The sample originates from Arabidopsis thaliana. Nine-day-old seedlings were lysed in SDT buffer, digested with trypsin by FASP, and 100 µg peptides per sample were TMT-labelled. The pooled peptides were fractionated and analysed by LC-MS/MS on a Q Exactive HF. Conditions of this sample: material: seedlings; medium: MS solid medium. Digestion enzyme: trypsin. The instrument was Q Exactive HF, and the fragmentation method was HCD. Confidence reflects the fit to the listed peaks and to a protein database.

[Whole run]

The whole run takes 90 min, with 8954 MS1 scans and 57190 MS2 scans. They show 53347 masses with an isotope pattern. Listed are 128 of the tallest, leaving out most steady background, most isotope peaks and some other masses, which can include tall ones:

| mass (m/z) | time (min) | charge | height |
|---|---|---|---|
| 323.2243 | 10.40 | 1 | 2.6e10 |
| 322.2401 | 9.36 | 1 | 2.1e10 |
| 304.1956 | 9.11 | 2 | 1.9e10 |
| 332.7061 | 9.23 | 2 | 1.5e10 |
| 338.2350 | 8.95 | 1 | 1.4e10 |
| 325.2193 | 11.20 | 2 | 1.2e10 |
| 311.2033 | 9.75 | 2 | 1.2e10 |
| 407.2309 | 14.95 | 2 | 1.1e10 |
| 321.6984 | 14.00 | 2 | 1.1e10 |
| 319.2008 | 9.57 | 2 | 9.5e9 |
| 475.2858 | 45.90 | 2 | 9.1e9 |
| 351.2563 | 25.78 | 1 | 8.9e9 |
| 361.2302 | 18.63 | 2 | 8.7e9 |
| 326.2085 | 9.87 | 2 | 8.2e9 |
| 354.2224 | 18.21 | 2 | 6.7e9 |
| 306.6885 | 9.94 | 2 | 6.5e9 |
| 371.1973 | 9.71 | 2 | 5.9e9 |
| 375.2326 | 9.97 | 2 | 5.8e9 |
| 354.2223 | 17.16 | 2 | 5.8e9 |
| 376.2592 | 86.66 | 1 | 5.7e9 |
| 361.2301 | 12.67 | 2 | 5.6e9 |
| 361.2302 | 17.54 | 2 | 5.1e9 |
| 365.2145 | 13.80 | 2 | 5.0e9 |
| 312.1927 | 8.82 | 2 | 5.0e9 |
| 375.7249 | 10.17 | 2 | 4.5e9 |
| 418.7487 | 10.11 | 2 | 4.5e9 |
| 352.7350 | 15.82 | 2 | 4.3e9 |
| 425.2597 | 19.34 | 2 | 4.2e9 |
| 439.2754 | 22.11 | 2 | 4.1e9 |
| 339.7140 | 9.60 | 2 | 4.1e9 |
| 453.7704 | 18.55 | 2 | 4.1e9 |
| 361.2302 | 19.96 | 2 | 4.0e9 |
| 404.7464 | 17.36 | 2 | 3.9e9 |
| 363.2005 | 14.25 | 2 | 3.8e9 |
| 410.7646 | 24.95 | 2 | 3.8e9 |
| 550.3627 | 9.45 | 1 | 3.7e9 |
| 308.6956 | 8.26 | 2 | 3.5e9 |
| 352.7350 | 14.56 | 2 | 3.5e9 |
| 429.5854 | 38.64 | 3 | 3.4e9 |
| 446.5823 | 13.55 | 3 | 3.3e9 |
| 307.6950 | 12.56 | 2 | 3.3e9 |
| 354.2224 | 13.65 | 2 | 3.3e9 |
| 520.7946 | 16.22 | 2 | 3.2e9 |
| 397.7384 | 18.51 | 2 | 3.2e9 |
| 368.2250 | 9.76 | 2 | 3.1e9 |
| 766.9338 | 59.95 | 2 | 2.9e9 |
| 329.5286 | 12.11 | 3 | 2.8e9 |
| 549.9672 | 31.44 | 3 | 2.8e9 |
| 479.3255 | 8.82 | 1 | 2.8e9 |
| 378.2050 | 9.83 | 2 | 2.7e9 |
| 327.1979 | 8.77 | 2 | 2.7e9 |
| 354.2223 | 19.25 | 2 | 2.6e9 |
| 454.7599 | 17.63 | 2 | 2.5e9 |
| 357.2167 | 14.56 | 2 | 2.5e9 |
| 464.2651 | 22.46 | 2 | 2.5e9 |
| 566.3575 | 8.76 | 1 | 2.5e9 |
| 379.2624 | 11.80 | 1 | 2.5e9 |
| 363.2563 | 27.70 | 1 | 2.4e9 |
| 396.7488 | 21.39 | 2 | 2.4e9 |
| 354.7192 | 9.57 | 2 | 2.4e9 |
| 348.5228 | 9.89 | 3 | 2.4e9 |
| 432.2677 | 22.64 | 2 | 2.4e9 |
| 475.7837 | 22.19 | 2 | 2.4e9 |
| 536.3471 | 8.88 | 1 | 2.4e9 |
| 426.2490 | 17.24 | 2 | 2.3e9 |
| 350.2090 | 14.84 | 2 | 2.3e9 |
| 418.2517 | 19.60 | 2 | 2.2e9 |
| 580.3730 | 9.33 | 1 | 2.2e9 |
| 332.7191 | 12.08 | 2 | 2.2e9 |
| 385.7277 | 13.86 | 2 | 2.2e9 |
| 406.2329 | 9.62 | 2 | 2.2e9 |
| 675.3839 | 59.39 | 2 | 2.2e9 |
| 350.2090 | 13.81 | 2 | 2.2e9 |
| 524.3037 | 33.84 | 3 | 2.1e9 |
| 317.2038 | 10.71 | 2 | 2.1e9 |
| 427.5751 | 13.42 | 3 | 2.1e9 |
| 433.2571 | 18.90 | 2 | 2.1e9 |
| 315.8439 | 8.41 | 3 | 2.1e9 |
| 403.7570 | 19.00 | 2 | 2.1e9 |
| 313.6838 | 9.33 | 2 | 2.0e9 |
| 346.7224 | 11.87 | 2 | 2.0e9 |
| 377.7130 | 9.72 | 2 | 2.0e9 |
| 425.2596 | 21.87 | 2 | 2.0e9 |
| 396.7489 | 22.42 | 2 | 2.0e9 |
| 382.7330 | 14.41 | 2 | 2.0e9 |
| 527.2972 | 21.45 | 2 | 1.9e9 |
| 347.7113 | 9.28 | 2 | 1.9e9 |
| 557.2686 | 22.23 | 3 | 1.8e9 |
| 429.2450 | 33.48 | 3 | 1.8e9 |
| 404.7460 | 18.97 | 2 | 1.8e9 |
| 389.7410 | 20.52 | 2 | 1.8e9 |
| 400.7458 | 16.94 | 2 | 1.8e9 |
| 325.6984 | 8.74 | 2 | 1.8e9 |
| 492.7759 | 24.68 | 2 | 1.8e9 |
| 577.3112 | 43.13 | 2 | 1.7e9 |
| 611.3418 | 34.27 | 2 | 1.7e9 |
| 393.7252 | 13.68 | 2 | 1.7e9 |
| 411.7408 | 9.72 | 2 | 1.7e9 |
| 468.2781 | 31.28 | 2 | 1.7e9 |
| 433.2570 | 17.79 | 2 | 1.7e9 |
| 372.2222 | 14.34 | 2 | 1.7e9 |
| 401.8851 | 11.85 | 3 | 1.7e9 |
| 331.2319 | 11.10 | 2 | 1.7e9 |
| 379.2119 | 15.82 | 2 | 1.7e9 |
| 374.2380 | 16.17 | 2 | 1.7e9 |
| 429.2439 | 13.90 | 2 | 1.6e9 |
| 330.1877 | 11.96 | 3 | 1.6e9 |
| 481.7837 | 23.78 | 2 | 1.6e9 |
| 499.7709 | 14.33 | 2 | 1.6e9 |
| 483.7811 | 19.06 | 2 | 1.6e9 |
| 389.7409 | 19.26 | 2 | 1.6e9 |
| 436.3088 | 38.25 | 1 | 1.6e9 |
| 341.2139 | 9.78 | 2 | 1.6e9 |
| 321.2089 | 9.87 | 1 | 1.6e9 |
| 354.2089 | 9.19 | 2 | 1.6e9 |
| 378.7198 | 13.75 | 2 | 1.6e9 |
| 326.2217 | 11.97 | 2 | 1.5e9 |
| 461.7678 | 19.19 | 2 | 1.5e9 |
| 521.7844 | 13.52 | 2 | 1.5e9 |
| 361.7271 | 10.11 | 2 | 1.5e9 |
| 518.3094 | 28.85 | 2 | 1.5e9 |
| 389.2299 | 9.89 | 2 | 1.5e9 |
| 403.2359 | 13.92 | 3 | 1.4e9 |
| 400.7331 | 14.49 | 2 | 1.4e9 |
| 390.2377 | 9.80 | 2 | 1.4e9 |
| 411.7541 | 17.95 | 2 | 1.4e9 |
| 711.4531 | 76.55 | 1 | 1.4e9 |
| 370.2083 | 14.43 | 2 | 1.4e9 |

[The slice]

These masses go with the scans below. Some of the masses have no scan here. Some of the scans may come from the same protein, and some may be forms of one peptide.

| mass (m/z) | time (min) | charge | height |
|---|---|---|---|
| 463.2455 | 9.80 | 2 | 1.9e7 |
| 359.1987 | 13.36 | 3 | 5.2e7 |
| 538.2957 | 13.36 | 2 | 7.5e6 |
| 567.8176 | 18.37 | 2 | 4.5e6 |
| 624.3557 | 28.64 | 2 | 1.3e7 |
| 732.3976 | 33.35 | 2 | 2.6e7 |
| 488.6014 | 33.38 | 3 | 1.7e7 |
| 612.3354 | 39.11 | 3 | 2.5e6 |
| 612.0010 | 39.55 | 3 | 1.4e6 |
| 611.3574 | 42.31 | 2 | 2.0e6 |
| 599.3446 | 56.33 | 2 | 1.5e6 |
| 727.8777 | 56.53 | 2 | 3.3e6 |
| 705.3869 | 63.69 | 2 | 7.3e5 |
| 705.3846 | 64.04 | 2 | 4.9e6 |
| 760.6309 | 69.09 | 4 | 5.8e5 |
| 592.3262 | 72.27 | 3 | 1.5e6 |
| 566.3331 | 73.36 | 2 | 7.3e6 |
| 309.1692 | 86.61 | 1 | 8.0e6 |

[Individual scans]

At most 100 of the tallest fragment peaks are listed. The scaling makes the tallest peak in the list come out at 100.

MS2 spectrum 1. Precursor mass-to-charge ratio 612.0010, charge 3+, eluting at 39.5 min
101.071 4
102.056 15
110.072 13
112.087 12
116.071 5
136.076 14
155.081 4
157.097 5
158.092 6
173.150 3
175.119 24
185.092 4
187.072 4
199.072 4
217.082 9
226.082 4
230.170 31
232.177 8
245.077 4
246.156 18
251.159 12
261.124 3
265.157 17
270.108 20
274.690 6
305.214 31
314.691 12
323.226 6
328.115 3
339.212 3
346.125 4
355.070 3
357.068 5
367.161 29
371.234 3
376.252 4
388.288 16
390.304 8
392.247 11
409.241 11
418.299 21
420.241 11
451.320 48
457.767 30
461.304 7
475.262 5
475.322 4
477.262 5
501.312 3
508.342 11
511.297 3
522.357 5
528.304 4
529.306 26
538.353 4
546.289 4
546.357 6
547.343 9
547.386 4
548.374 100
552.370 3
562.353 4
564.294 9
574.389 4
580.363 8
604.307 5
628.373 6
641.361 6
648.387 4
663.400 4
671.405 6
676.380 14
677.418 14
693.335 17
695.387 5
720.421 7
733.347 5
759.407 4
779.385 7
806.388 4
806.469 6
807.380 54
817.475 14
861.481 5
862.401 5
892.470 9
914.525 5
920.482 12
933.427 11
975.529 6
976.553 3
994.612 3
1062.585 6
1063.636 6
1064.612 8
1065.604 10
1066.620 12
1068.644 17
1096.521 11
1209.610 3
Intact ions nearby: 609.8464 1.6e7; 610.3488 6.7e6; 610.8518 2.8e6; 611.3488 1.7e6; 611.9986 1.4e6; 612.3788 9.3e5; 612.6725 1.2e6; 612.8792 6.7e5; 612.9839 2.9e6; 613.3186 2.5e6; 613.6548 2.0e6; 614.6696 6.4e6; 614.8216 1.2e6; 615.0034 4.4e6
Ions assigned: y1 451.32, y2 548.37, y2++ 274.69, y3 663.40, y4 720.42, y5 817.48, y5++ 409.24, y6 914.53, y6++ 457.77, b1 420.24, b2 477.26, b3 564.29, b4 693.34, b5 807.38, b3-H2O 546.29, a1 392.25, a5 779.39, int PGD 270.11, int PPGD 367.16, E immonium 102.06, intact tag 305.21
Peptide call: [TMTpro]-DGSENLPPGDPK[TMTpro]
Confidence in the match: confident, 99%
Alternative assignments: n/a
Source protein: Oil body-associated protein 2A (OBAP2A, Q941A4)
Likely co-fragmented peptide: [TMTpro]-SHVIYAEEEAAGTR/3 at m/z 612.98, with y1 175.12, y5 475.26, b2 529.31, y6 604.31, b3 628.37, y7 733.35, y9 933.43

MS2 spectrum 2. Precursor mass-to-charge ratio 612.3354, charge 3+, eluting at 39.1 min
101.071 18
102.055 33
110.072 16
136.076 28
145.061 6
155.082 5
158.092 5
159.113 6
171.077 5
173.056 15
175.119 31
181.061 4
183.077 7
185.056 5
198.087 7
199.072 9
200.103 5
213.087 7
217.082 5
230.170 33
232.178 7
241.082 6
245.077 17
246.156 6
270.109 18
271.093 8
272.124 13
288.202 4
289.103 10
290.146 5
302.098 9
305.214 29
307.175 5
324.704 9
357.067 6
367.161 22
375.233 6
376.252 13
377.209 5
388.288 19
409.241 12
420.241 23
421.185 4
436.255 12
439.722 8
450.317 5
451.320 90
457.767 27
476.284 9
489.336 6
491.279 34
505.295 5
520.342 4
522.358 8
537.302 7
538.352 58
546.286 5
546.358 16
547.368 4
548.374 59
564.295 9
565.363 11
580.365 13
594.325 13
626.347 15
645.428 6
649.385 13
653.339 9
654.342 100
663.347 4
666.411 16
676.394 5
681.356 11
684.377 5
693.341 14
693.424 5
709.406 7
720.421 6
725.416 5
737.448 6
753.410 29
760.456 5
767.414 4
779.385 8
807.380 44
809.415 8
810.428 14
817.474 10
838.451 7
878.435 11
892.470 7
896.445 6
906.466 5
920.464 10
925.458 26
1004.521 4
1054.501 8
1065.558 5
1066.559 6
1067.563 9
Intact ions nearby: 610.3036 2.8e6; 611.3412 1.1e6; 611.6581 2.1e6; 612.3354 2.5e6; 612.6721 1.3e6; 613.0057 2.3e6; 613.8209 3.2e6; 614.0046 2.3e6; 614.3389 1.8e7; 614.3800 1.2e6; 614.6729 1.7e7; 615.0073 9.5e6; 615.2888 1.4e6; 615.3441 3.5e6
Ions assigned: y1 451.32, y2 548.37, y4 720.42, y5 817.47, y5++ 409.24, y6++ 457.77, b1 420.24, b3 564.30, b4 693.34, b5 807.38, b6 920.46, b3-H2O 546.29, a5 779.39, a6 892.47, int PGD 270.11, int PPGD 367.16, E immonium 102.06, intact tag 305.21
Peptide call: [TMTpro]-DGSENLPPGDPK[TMTpro] with an M+1 precursor
Confidence in the match: confident, 99%
Alternative assignments: n/a
Source protein: Oil body-associated protein 2A (OBAP2A, Q941A4)

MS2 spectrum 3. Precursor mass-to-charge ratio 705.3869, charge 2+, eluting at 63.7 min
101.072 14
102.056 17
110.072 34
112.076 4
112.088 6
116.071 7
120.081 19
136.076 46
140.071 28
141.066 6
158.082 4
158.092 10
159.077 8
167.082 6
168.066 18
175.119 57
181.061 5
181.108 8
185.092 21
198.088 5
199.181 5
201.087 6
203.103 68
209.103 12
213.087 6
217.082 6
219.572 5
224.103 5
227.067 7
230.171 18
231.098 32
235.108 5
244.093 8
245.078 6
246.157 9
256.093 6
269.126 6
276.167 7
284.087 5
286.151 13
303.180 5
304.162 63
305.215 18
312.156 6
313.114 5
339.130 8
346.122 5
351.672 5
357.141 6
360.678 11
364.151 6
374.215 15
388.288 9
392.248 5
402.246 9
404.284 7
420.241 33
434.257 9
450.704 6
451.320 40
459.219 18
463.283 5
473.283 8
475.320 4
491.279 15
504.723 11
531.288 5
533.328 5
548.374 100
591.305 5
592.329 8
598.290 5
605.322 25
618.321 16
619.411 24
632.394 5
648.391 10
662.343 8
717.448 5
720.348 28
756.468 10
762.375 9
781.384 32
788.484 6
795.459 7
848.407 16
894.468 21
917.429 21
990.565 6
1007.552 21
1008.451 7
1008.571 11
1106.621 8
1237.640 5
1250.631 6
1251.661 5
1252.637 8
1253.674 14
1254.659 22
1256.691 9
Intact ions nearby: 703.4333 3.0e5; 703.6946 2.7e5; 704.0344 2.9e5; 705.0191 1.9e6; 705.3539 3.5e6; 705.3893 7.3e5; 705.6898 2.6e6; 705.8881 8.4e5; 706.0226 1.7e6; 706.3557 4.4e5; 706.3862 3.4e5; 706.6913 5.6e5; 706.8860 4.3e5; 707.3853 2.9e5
Ions assigned: y1 175.12, y2 304.16, y6 762.38, b1 434.26, b3 648.39, b4 795.46, y1-NH3 158.09, y2-H2O 286.15, y5-NH3 598.29, E immonium 102.06, R-NH3 immonium 112.09, F immonium 120.08, intact tag 305.22
Peptide call: [TMTpro]-ELTFPVDER
Confidence in the match: probable, 95%
Alternative assignments: n/a
Source protein: Protein argonaute 1 (AGO1, O04379)

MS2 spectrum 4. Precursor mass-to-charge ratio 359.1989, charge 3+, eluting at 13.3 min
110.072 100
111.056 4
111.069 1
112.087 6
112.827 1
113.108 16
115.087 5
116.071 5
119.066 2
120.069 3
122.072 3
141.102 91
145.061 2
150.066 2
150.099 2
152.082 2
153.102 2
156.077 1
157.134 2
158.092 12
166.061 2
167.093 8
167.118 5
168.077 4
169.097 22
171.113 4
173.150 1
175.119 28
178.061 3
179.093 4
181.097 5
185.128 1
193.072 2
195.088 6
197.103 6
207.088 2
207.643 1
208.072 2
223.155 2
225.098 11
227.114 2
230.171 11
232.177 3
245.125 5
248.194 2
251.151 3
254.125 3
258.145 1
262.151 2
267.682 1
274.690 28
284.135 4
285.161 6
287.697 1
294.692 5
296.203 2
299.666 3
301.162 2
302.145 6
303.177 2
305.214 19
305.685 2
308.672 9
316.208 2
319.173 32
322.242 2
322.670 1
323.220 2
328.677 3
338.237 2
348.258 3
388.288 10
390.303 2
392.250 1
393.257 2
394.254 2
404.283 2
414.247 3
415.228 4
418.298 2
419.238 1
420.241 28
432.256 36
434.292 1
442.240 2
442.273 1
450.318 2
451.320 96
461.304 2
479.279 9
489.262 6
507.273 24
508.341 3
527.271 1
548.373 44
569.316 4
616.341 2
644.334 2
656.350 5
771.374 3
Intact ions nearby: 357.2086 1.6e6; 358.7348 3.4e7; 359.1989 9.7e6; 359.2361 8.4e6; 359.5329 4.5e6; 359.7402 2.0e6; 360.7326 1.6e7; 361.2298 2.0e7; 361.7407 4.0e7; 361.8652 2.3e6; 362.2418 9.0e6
Ions assigned: y1 175.12, y2 262.15, y3 319.17, y4 432.26, y5 569.32, y5++ 285.16, y6 656.35, y6++ 328.68, b1 420.24, b2 507.27, b3 644.33, b3++ 322.67, y1-NH3 158.09, y2-NH3 245.13, y3-H2O 301.16, y3-NH3 302.15, y4-H2O 414.25, y4-NH3 415.23, b2-H2O 489.26, a1 392.25, a2 479.28, a3 616.34, int LGS 258.15, H immonium 110.07, R-NH3 immonium 112.09, intact tag 305.21
Peptide call: [TMTpro]-DSHLGSR
Confidence in the match: confident, 99%
Alternative assignments: n/a
Source protein: Protein argonaute 1 (AGO1, O04379)

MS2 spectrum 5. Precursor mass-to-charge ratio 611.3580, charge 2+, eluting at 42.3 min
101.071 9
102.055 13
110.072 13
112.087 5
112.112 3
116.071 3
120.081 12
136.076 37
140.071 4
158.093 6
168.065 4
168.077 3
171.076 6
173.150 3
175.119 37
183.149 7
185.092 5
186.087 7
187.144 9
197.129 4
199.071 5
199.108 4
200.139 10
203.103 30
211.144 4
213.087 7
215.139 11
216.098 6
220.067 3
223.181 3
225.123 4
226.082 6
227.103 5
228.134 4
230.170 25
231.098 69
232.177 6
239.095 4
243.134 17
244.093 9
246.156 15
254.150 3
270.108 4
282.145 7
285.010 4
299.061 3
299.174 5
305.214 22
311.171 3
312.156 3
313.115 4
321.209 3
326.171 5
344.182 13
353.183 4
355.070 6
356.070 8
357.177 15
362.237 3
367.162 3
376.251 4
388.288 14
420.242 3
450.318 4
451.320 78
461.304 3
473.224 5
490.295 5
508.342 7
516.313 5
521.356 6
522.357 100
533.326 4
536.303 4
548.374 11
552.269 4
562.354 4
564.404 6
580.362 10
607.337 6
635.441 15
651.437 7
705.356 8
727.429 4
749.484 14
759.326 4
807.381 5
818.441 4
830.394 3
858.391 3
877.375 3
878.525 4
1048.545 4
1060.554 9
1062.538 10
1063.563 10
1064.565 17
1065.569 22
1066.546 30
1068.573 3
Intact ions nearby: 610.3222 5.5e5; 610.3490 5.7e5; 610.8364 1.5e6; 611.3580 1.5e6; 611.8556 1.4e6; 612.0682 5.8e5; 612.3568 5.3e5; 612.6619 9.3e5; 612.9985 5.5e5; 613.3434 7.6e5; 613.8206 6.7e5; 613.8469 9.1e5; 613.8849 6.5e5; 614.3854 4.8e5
Ions assigned: y1 451.32, y2 522.36, y3 635.44, y4 749.48, y5 878.53, b2 231.10, b3 344.18, b4 473.22, b2-H2O 213.09, b3-H2O 326.17, a2 203.10, int NIA 299.17, int LEN 357.18, E immonium 102.06, intact tag 305.21
Peptide call: TELENIAK[TMTpro]
Confidence in the match: confident, 99%
Alternative assignments: n/a
Source protein: Oil body-associated protein 2A (OBAP2A, Q941A4)

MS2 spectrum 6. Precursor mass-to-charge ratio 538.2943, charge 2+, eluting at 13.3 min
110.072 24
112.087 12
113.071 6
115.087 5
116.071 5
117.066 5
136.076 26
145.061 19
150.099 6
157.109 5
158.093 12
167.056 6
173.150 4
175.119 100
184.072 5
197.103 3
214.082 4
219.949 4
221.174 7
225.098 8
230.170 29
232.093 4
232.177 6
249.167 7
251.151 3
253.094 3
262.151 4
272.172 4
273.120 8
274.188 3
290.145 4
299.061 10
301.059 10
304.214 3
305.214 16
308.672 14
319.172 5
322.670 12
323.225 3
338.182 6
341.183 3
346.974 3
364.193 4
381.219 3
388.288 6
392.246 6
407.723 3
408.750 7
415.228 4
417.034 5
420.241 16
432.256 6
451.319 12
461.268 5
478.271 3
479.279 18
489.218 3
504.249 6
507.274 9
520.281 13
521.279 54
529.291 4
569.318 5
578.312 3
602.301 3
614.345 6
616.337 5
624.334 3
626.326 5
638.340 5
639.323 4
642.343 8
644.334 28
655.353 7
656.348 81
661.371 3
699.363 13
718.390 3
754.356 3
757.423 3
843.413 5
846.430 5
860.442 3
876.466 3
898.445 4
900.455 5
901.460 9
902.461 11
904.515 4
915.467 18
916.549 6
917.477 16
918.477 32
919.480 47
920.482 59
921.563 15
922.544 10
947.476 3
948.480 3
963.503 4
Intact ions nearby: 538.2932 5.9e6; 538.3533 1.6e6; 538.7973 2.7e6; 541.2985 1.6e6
Same neutral mass as scan 4, in a different charge state and at about the same time. The peaks in common include that scan's b2, b3, y1, y2, y3, y4, y5 and y6.
Ions assigned: y1 175.12, y2 262.15, y3 319.17, y4 432.26, y5 569.32, y6 656.35, b1 420.24, b2 507.27, b3 644.33, b4 757.42, b5++ 407.72, y1-H2O 157.11, y1-NH3 158.09, y4-NH3 415.23, y6-H2O 638.34, y6-NH3 639.32, b3-H2O 626.33, a1 392.25, a2 479.28, a3 616.34, precursor-H2O++ 529.29, int SHL 338.18, H immonium 110.07, R-NH3 immonium 112.09, intact tag 305.21
Peptide call: [TMTpro]-DSHLGSR
Confidence in the match: confident, 99%
Alternative assignments: n/a
Source protein: Protein argonaute 1 (AGO1, O04379)

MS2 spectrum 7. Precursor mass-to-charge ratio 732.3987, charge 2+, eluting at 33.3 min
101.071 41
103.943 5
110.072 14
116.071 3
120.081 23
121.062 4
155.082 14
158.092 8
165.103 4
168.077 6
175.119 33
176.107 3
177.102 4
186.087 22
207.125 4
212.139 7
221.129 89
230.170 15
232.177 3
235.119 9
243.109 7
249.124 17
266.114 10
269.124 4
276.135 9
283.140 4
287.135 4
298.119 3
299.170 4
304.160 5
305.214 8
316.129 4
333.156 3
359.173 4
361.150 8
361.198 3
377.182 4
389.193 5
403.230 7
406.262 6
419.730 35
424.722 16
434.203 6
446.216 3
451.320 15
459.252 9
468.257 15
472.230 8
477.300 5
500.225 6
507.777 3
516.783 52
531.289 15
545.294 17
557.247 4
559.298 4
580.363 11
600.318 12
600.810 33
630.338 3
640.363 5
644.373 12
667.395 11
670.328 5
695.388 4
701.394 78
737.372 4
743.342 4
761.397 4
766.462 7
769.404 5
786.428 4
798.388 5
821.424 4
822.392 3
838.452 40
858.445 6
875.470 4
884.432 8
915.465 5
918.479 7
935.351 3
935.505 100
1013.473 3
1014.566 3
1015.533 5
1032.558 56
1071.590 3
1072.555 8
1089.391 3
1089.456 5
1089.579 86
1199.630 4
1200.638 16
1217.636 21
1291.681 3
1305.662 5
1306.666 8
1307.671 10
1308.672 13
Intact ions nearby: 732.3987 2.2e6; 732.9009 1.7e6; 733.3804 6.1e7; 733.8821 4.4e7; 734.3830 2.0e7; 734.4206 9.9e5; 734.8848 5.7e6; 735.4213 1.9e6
Ions assigned: y1 451.32, y2 580.36, y3 695.39, b1 406.26, b2 477.30, b3 640.36, b4 769.40, b5 884.43, b6 1013.47, intact tag 305.21
Peptide call: [TMTpro]-TAYEDEK[TMTpro]
Confidence in the match: probable, 90%
Alternative assignments: n/a
Source protein: D-xylose-proton symporter-like 3, chloroplastic (At5g59250, Q0WWW9)

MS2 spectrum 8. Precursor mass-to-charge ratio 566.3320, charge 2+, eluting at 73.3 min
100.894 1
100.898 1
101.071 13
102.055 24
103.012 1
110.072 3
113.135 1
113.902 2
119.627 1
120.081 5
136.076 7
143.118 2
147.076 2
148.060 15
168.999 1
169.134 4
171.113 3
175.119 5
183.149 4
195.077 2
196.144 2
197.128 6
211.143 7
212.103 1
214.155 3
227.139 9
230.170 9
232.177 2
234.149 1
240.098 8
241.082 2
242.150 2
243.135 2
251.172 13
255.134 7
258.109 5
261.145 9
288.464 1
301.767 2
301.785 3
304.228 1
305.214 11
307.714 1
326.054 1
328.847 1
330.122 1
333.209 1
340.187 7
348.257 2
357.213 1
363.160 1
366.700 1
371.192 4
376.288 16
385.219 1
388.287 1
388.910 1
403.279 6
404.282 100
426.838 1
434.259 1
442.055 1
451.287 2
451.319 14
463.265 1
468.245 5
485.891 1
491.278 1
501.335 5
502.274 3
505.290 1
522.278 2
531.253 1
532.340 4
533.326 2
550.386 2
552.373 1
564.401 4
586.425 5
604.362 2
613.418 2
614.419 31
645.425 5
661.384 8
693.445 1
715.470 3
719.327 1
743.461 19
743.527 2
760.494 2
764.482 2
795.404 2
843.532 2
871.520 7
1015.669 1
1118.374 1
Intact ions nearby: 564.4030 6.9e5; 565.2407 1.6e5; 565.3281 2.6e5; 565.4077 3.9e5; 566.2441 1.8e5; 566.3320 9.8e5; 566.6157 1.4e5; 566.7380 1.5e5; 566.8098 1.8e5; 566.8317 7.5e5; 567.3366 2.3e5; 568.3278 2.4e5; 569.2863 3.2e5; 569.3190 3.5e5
Ions assigned: y1 148.06, y2 261.15, b1 404.28, b2 501.34, b3 614.42, b4 743.46, b5 871.52, y2-H2O 243.14, y3-H2O 371.19, a1 376.29, a3 586.43, a4 715.47, int PL-CO 183.15, int PL 211.14, int QL-CO 214.16, int EQ-H2O 240.10, int QL 242.15, int EQ 258.11, int PLE 340.19, int PLEQ 468.25, Q immonium 101.07, E immonium 102.06, intact tag 305.21
Peptide call: [TMTpro]-VPLEQLE
Confidence in the match: probable, 95%
Alternative assignments: n/a
Source protein: AT-rich interactive domain-containing protein 3 (ARID3, Q940Y3)

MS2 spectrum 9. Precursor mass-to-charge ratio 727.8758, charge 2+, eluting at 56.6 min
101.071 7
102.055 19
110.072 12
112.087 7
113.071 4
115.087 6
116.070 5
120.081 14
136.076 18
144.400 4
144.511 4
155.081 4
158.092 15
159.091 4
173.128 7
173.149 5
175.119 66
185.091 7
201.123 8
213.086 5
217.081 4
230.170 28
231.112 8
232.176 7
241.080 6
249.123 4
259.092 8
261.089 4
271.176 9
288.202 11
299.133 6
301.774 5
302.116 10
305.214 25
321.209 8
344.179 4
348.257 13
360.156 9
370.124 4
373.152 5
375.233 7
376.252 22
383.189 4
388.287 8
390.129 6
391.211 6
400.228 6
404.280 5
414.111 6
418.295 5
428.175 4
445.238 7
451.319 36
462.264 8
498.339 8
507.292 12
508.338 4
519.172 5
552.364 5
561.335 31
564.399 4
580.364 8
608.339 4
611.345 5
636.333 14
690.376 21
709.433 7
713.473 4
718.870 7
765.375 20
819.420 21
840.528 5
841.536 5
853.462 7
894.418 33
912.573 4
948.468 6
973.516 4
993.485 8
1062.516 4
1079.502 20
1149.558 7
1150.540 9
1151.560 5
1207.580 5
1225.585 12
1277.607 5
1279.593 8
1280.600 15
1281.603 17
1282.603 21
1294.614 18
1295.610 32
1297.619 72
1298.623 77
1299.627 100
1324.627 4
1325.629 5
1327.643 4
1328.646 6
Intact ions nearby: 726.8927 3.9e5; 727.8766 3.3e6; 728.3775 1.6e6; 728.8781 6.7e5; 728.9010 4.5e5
Ions assigned: y1 175.12, y2 288.20, y3 375.23, y4 462.26, y5 561.34, y6 690.38, y7 819.42, y8 948.47, y9 1079.50, b1 376.25, b2 507.29, b3 636.33, b4 765.38, b5 894.42, b6 993.49, y1-NH3 158.09, y2-NH3 271.18, y4-NH3 445.24, b7-H2O 1062.52, a1 348.26, a3 608.34, precursor-H2O++ 718.87, int MEE 390.13, int MEEE 519.17, E immonium 102.06, R-NH3 immonium 112.09, intact tag 305.21
Peptide call: [TMTpro]-AMEEEVSSLR
Confidence in the match: confident, 99%
Alternative assignments: n/a
Source protein: Mutator-like transposase (A0MEP6)

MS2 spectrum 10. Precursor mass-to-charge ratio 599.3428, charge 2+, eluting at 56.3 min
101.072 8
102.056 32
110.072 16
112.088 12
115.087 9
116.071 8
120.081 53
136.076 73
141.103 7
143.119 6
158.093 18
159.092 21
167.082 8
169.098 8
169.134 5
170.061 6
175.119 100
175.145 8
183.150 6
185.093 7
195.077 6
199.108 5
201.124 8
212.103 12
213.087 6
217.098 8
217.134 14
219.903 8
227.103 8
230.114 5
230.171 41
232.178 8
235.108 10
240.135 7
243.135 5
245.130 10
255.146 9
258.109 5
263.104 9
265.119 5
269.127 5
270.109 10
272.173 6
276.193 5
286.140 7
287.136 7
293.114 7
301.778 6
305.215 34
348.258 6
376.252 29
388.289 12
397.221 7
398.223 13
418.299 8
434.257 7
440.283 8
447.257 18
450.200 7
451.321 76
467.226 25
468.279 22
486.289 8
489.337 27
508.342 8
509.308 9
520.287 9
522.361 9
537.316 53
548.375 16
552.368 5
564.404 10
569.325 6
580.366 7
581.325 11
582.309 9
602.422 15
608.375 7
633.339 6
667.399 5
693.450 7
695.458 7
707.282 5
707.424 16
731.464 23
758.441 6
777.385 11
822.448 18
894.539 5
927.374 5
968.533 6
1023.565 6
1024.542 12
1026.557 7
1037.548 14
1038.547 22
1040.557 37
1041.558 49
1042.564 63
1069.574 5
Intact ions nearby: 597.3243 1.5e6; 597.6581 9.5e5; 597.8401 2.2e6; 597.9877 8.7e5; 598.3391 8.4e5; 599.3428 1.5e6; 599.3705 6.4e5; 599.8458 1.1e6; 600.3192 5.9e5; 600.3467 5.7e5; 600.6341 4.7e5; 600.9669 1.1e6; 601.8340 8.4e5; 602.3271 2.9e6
Ions assigned: y1 175.12, y3 467.23, b1 376.25, b2 489.34, b3 602.42, b4 731.46, b6 1023.57, y1-NH3 158.09, y2-NH3 287.14, y3-NH3 450.20, a1 348.26, E immonium 102.06, R-NH3 immonium 112.09, Y immonium 136.08, intact tag 305.22
Peptide call: [TMTpro]-ALLEYER
Confidence in the match: confident, 98%
Alternative assignments: n/a
Source protein: AT-rich interactive domain-containing protein 3 (ARID3, Q940Y3)

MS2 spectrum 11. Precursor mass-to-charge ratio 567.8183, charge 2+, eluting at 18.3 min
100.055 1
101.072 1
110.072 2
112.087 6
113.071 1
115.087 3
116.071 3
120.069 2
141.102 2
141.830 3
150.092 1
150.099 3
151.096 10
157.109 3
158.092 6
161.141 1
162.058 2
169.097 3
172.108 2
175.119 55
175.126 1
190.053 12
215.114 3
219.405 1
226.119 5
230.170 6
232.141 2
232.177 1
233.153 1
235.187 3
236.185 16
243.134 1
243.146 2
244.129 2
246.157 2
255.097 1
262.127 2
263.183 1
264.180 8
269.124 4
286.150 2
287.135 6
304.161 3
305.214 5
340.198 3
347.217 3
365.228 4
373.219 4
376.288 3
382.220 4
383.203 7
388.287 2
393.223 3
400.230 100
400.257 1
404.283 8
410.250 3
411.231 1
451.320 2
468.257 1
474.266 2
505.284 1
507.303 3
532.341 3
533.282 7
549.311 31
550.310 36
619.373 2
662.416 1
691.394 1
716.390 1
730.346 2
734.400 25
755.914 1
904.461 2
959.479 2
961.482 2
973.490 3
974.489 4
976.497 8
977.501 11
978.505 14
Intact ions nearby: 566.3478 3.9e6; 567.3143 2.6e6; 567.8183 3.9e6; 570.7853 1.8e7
Ions assigned: y1 175.12, y2 232.14, y4 400.23, y7 730.35, b1 404.28, b2 532.34, b3 619.37, b4 734.40, y1-H2O 157.11, y1-NH3 158.09, y2-NH3 215.11, y3-NH3 286.15, y4-H2O 382.22, y4-NH3 383.20, b4-H2O 716.39, a1 376.29, int PA-CO 141.10, int PA 169.10, int PAG 226.12, Q immonium 101.07, R-NH3 immonium 112.09, intact tag 305.21
Peptide call: [TMTpro]-VQSDPAGR with an M+1 precursor
Confidence in the match: confident, 99%
Alternative assignments: n/a
Source protein: AT-rich interactive domain-containing protein 3 (ARID3, Q940Y3) (or a close relative)

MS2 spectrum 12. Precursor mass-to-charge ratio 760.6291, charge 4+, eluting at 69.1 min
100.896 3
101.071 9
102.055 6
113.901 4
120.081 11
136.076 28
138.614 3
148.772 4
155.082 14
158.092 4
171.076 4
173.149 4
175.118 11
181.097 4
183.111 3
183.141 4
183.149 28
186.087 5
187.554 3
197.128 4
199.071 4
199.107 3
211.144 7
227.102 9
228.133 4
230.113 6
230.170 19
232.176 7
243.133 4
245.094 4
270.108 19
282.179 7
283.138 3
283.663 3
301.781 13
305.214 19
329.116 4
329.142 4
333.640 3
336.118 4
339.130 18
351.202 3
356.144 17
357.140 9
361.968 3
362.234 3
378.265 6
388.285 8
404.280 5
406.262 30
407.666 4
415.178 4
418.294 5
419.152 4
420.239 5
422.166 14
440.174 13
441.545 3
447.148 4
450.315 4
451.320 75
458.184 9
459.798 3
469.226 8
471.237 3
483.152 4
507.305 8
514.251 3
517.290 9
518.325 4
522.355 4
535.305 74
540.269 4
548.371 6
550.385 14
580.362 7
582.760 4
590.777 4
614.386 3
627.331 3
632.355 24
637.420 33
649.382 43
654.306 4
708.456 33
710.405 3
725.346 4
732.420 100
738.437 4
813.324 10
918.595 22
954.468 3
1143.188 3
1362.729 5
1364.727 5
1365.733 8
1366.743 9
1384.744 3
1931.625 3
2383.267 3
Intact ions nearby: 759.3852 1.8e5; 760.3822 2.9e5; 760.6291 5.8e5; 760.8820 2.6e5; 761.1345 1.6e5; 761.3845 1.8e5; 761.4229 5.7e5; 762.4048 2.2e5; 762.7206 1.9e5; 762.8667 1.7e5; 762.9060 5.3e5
Ions assigned: none
Peptide call: unassigned

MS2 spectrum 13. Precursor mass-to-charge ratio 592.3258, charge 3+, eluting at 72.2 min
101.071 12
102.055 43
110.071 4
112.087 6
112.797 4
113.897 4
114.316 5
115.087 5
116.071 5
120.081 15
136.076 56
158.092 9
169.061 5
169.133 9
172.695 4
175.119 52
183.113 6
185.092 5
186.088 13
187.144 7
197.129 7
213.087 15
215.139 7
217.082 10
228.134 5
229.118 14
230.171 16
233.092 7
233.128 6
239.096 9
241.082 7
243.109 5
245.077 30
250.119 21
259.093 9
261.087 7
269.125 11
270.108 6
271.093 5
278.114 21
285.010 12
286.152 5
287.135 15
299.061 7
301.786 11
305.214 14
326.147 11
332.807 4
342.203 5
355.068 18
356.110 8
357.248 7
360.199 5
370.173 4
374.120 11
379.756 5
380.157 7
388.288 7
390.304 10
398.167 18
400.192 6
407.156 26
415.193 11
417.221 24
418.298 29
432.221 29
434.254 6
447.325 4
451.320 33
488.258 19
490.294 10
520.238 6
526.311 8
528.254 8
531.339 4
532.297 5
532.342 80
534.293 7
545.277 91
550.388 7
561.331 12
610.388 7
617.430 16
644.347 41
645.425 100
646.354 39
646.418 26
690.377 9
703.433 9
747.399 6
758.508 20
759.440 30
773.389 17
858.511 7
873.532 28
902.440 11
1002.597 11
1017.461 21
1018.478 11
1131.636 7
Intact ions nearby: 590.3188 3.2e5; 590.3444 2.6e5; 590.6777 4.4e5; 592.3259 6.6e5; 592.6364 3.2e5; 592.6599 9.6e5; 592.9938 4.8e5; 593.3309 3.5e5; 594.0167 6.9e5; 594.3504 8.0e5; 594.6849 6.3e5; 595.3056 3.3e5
Ions assigned: y1 175.12, y3 360.20, y4 417.22, y5 488.26, y6 545.28, y7 644.35, y8 773.39, y9 902.44, y10 1017.46, b1 418.30, b2 532.34, b3 645.43, b4 758.51, b5 873.53, y1-NH3 158.09, y2-NH3 286.15, y4-NH3 400.19, y6-NH3 528.25, a1 390.30, a3 617.43, int GQ 186.09, int DE-CO 217.08, int NL 228.13, int LD 229.12, int EE-H2O 241.08, int GGQ 243.11, int DE 245.08, int EE 259.09, int LLD 342.20, int DEE-H2O 356.11, int DEE 374.12, Q immonium 101.07, E immonium 102.06, R-NH3 immonium 112.09, intact tag 305.21
Peptide call: [TMTpro]-INLLDEEVGAGGQR
Confidence in the match: confident, 99%
Alternative assignments: n/a
Source protein: Protein argonaute 1 (AGO1, O04379)

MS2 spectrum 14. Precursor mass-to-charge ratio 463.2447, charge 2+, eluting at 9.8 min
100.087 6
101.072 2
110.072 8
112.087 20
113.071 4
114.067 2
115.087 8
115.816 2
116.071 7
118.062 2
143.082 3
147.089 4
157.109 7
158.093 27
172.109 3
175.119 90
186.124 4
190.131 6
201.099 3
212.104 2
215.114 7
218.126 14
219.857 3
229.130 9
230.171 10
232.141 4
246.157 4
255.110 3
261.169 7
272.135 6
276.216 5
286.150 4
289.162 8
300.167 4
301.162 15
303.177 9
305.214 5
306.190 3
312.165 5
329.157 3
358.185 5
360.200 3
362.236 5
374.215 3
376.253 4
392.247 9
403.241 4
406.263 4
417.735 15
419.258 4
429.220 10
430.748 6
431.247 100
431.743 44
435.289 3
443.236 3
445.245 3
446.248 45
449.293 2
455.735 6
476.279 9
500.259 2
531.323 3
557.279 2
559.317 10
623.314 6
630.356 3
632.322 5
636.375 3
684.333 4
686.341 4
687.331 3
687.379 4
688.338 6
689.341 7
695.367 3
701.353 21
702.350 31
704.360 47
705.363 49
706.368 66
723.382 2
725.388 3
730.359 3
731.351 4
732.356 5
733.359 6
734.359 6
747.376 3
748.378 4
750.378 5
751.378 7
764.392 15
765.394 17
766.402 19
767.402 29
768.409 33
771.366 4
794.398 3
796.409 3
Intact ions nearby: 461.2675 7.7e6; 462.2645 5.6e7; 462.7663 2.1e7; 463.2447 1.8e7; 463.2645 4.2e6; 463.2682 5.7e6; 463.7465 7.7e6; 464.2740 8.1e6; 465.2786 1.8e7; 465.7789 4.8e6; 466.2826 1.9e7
Ions assigned: y1 175.12, y2 232.14, y3 303.18, b1 362.24, b2 419.26, b3 476.28, b4 623.31, b6 751.38, y1-H2O 157.11, y1-NH3 158.09, y2-NH3 215.11, y3-NH3 286.15, y5-CH4SO 443.24, y6-CH4SO 500.26, b4-CH4SO 559.32, b5-CH4SO 630.36, b6-CH4SO 687.38, b6-H2O 733.36, a6 723.38, precursor-CH4SO++ 431.25, R-NH3 immonium 112.09, intact tag 305.21
Peptide call: [TMTpro]-GGGM[Oxidation]AGR
Confidence in the match: confident, 99%
Alternative assignments: n/a
Source protein: Protein argonaute 1 (AGO1, O04379)

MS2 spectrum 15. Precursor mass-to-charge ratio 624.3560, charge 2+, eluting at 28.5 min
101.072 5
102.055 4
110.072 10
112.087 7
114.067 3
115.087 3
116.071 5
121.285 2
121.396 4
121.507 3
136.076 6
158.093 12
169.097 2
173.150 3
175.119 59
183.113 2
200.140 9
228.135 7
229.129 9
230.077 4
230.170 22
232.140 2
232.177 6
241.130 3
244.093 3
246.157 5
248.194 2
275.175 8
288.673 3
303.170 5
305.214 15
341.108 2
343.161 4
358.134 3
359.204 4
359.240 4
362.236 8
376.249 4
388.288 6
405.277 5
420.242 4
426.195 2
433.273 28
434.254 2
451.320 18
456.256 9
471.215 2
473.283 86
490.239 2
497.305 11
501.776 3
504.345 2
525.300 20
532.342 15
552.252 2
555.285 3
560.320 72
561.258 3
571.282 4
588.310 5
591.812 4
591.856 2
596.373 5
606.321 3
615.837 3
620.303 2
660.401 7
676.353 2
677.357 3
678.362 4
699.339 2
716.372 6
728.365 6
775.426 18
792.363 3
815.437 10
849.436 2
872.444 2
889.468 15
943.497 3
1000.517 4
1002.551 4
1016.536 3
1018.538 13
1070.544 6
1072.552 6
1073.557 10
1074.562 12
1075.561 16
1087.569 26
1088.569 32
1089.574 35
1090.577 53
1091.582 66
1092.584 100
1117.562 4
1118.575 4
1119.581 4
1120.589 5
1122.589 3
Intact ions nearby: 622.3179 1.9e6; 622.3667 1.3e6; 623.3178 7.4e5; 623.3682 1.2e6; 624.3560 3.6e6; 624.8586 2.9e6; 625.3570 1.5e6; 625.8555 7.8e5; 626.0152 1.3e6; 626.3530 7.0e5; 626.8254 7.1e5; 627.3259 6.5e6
Ions assigned: y1 175.12, y2 246.16, y3 359.24, y4 473.28, y5 588.31, y6 716.37, y7 815.44, b1 433.27, b2 532.34, b3 660.40, b4 775.43, b5 889.47, b6 1002.55, y1-NH3 158.09, y2-NH3 229.13, y4-NH3 456.26, y5-NH3 571.28, y6-NH3 699.34, b5-NH3 872.44, a1 405.28, a2 504.35, precursor-NH3++ 615.84, int VQD 343.16, int QDN 358.13, Q immonium 101.07, R-NH3 immonium 112.09, intact tag 305.21
Peptide call: [TMTpro]-QVQDNLAR
Confidence in the match: confident, 99%
Alternative assignments: n/a
Source protein: Protein argonaute 1 (AGO1, O04379)

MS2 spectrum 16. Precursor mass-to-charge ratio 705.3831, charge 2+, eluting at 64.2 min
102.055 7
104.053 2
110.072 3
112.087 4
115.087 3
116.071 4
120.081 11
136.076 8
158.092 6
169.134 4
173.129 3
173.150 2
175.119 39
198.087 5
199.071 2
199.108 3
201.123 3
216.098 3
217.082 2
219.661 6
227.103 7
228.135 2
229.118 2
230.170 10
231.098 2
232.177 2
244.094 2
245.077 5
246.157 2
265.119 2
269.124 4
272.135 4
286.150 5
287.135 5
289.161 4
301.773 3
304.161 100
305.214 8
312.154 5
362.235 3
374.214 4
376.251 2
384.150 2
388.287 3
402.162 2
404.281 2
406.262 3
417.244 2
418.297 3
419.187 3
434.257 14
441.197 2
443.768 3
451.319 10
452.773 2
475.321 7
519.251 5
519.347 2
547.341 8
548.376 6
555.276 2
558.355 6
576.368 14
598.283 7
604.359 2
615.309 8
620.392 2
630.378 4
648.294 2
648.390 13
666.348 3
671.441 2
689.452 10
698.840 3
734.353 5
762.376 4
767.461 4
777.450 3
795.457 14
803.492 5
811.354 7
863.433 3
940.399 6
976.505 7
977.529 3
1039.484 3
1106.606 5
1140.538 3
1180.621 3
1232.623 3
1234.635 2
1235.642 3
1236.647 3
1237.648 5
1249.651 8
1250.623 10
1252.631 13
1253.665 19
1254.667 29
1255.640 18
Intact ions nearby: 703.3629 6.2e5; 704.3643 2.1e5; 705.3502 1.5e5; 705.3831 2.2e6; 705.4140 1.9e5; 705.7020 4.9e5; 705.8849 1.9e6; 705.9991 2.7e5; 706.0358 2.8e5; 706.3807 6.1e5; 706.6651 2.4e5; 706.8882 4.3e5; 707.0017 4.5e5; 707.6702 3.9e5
Same precursor as scan 3. The peaks in common include that scan's b1, b3, b4, y1, y2 and y6.
Ions assigned: y1 175.12, y2 304.16, y3 419.19, y5 615.31, y6 762.38, y7 863.43, y8 976.51, b1 434.26, b2 547.34, b3 648.39, b4 795.46, b7 1106.61, b8 1235.64, y1-NH3 158.09, y2-H2O 286.15, y2-NH3 287.14, y3-NH3 402.16, y5-NH3 598.28, b3-H2O 630.38, b4-H2O 777.45, a1 406.26, a2 519.35, a3 620.39, a4 767.46, int DE-CO 217.08, int DE 245.08, int PVD 312.15, int PVDE 441.20, E immonium 102.06, R-NH3 immonium 112.09, F immonium 120.08, intact tag 305.21, b8 iso1 1236.65
Peptide call: [TMTpro]-ELTFPVDER
Confidence in the match: confident, 99%
Alternative assignments: n/a
Source protein: Protein argonaute 1 (AGO1, O04379)
Likely co-fragmented peptide: [TMTpro]-GITINTATVEYETENR/3 at m/z 705.70, with y2 289.16, b2 475.32, y4 519.25, b3 576.37, y5 648.29, b4 689.45, b5 803.49, y6 811.35, y7 940.40

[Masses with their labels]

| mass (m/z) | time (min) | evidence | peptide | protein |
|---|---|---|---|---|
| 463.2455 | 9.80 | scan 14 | [TMTpro]-GGGM[Oxidation]AGR | AGO1 |
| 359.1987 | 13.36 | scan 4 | [TMTpro]-DSHLGSR | AGO1 |
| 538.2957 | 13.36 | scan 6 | [TMTpro]-DSHLGSR | AGO1 |
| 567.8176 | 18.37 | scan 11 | [TMTpro]-VQSDPAGR with an M+1 precursor | ARID3 (or a close relative) |
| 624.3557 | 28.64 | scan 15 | [TMTpro]-QVQDNLAR | AGO1 |
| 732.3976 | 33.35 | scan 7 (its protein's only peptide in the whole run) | [TMTpro]-TAYEDEK[TMTpro] | At5g59250 (rests on one peptide) |
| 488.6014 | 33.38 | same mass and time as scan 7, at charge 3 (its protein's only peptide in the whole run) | [TMTpro]-TAYEDEK[TMTpro] | At5g59250 (rests on one peptide) |
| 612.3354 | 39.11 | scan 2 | [TMTpro]-DGSENLPPGDPK[TMTpro] with an M+1 precursor | OBAP2A |
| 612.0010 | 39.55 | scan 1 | [TMTpro]-DGSENLPPGDPK[TMTpro] | OBAP2A |
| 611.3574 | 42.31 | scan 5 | TELENIAK[TMTpro] | OBAP2A |
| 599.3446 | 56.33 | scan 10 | [TMTpro]-ALLEYER | ARID3 |
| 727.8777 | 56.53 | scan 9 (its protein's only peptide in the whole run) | [TMTpro]-AMEEEVSSLR | Mutator-like transposase (A0MEP6) (rests on one peptide) |
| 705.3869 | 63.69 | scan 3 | [TMTpro]-ELTFPVDER | AGO1 |
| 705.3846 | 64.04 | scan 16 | [TMTpro]-ELTFPVDER | AGO1 |
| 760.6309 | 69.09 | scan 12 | unknown | - |
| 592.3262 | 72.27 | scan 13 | [TMTpro]-INLLDEEVGAGGQR | AGO1 |
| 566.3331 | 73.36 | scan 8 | [TMTpro]-VPLEQLE | ARID3 |
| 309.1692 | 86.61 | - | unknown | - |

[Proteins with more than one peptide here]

- Scans 1, 2 and 5: 2 peptides of Oil body-associated protein 2A (OBAP2A, Q941A4). These scans cover residues 15-26 and 142-149 of its 247 residues.
- Scans 3, 4, 6, 13, 14, 15 and 16: 5 peptides of Protein argonaute 1 (AGO1, O04379). These scans cover residues 238-244, 269-282, 447-455, 613-620 and 1014-1020 of its 1048 residues.
- Scans 8, 10 and 11: 3 peptides of AT-rich interactive domain-containing protein 3 (ARID3, Q940Y3). These scans cover residues 576-582, 725-732 and 780-786 of its 786 residues. 1 of the peptides could also come from a close relative.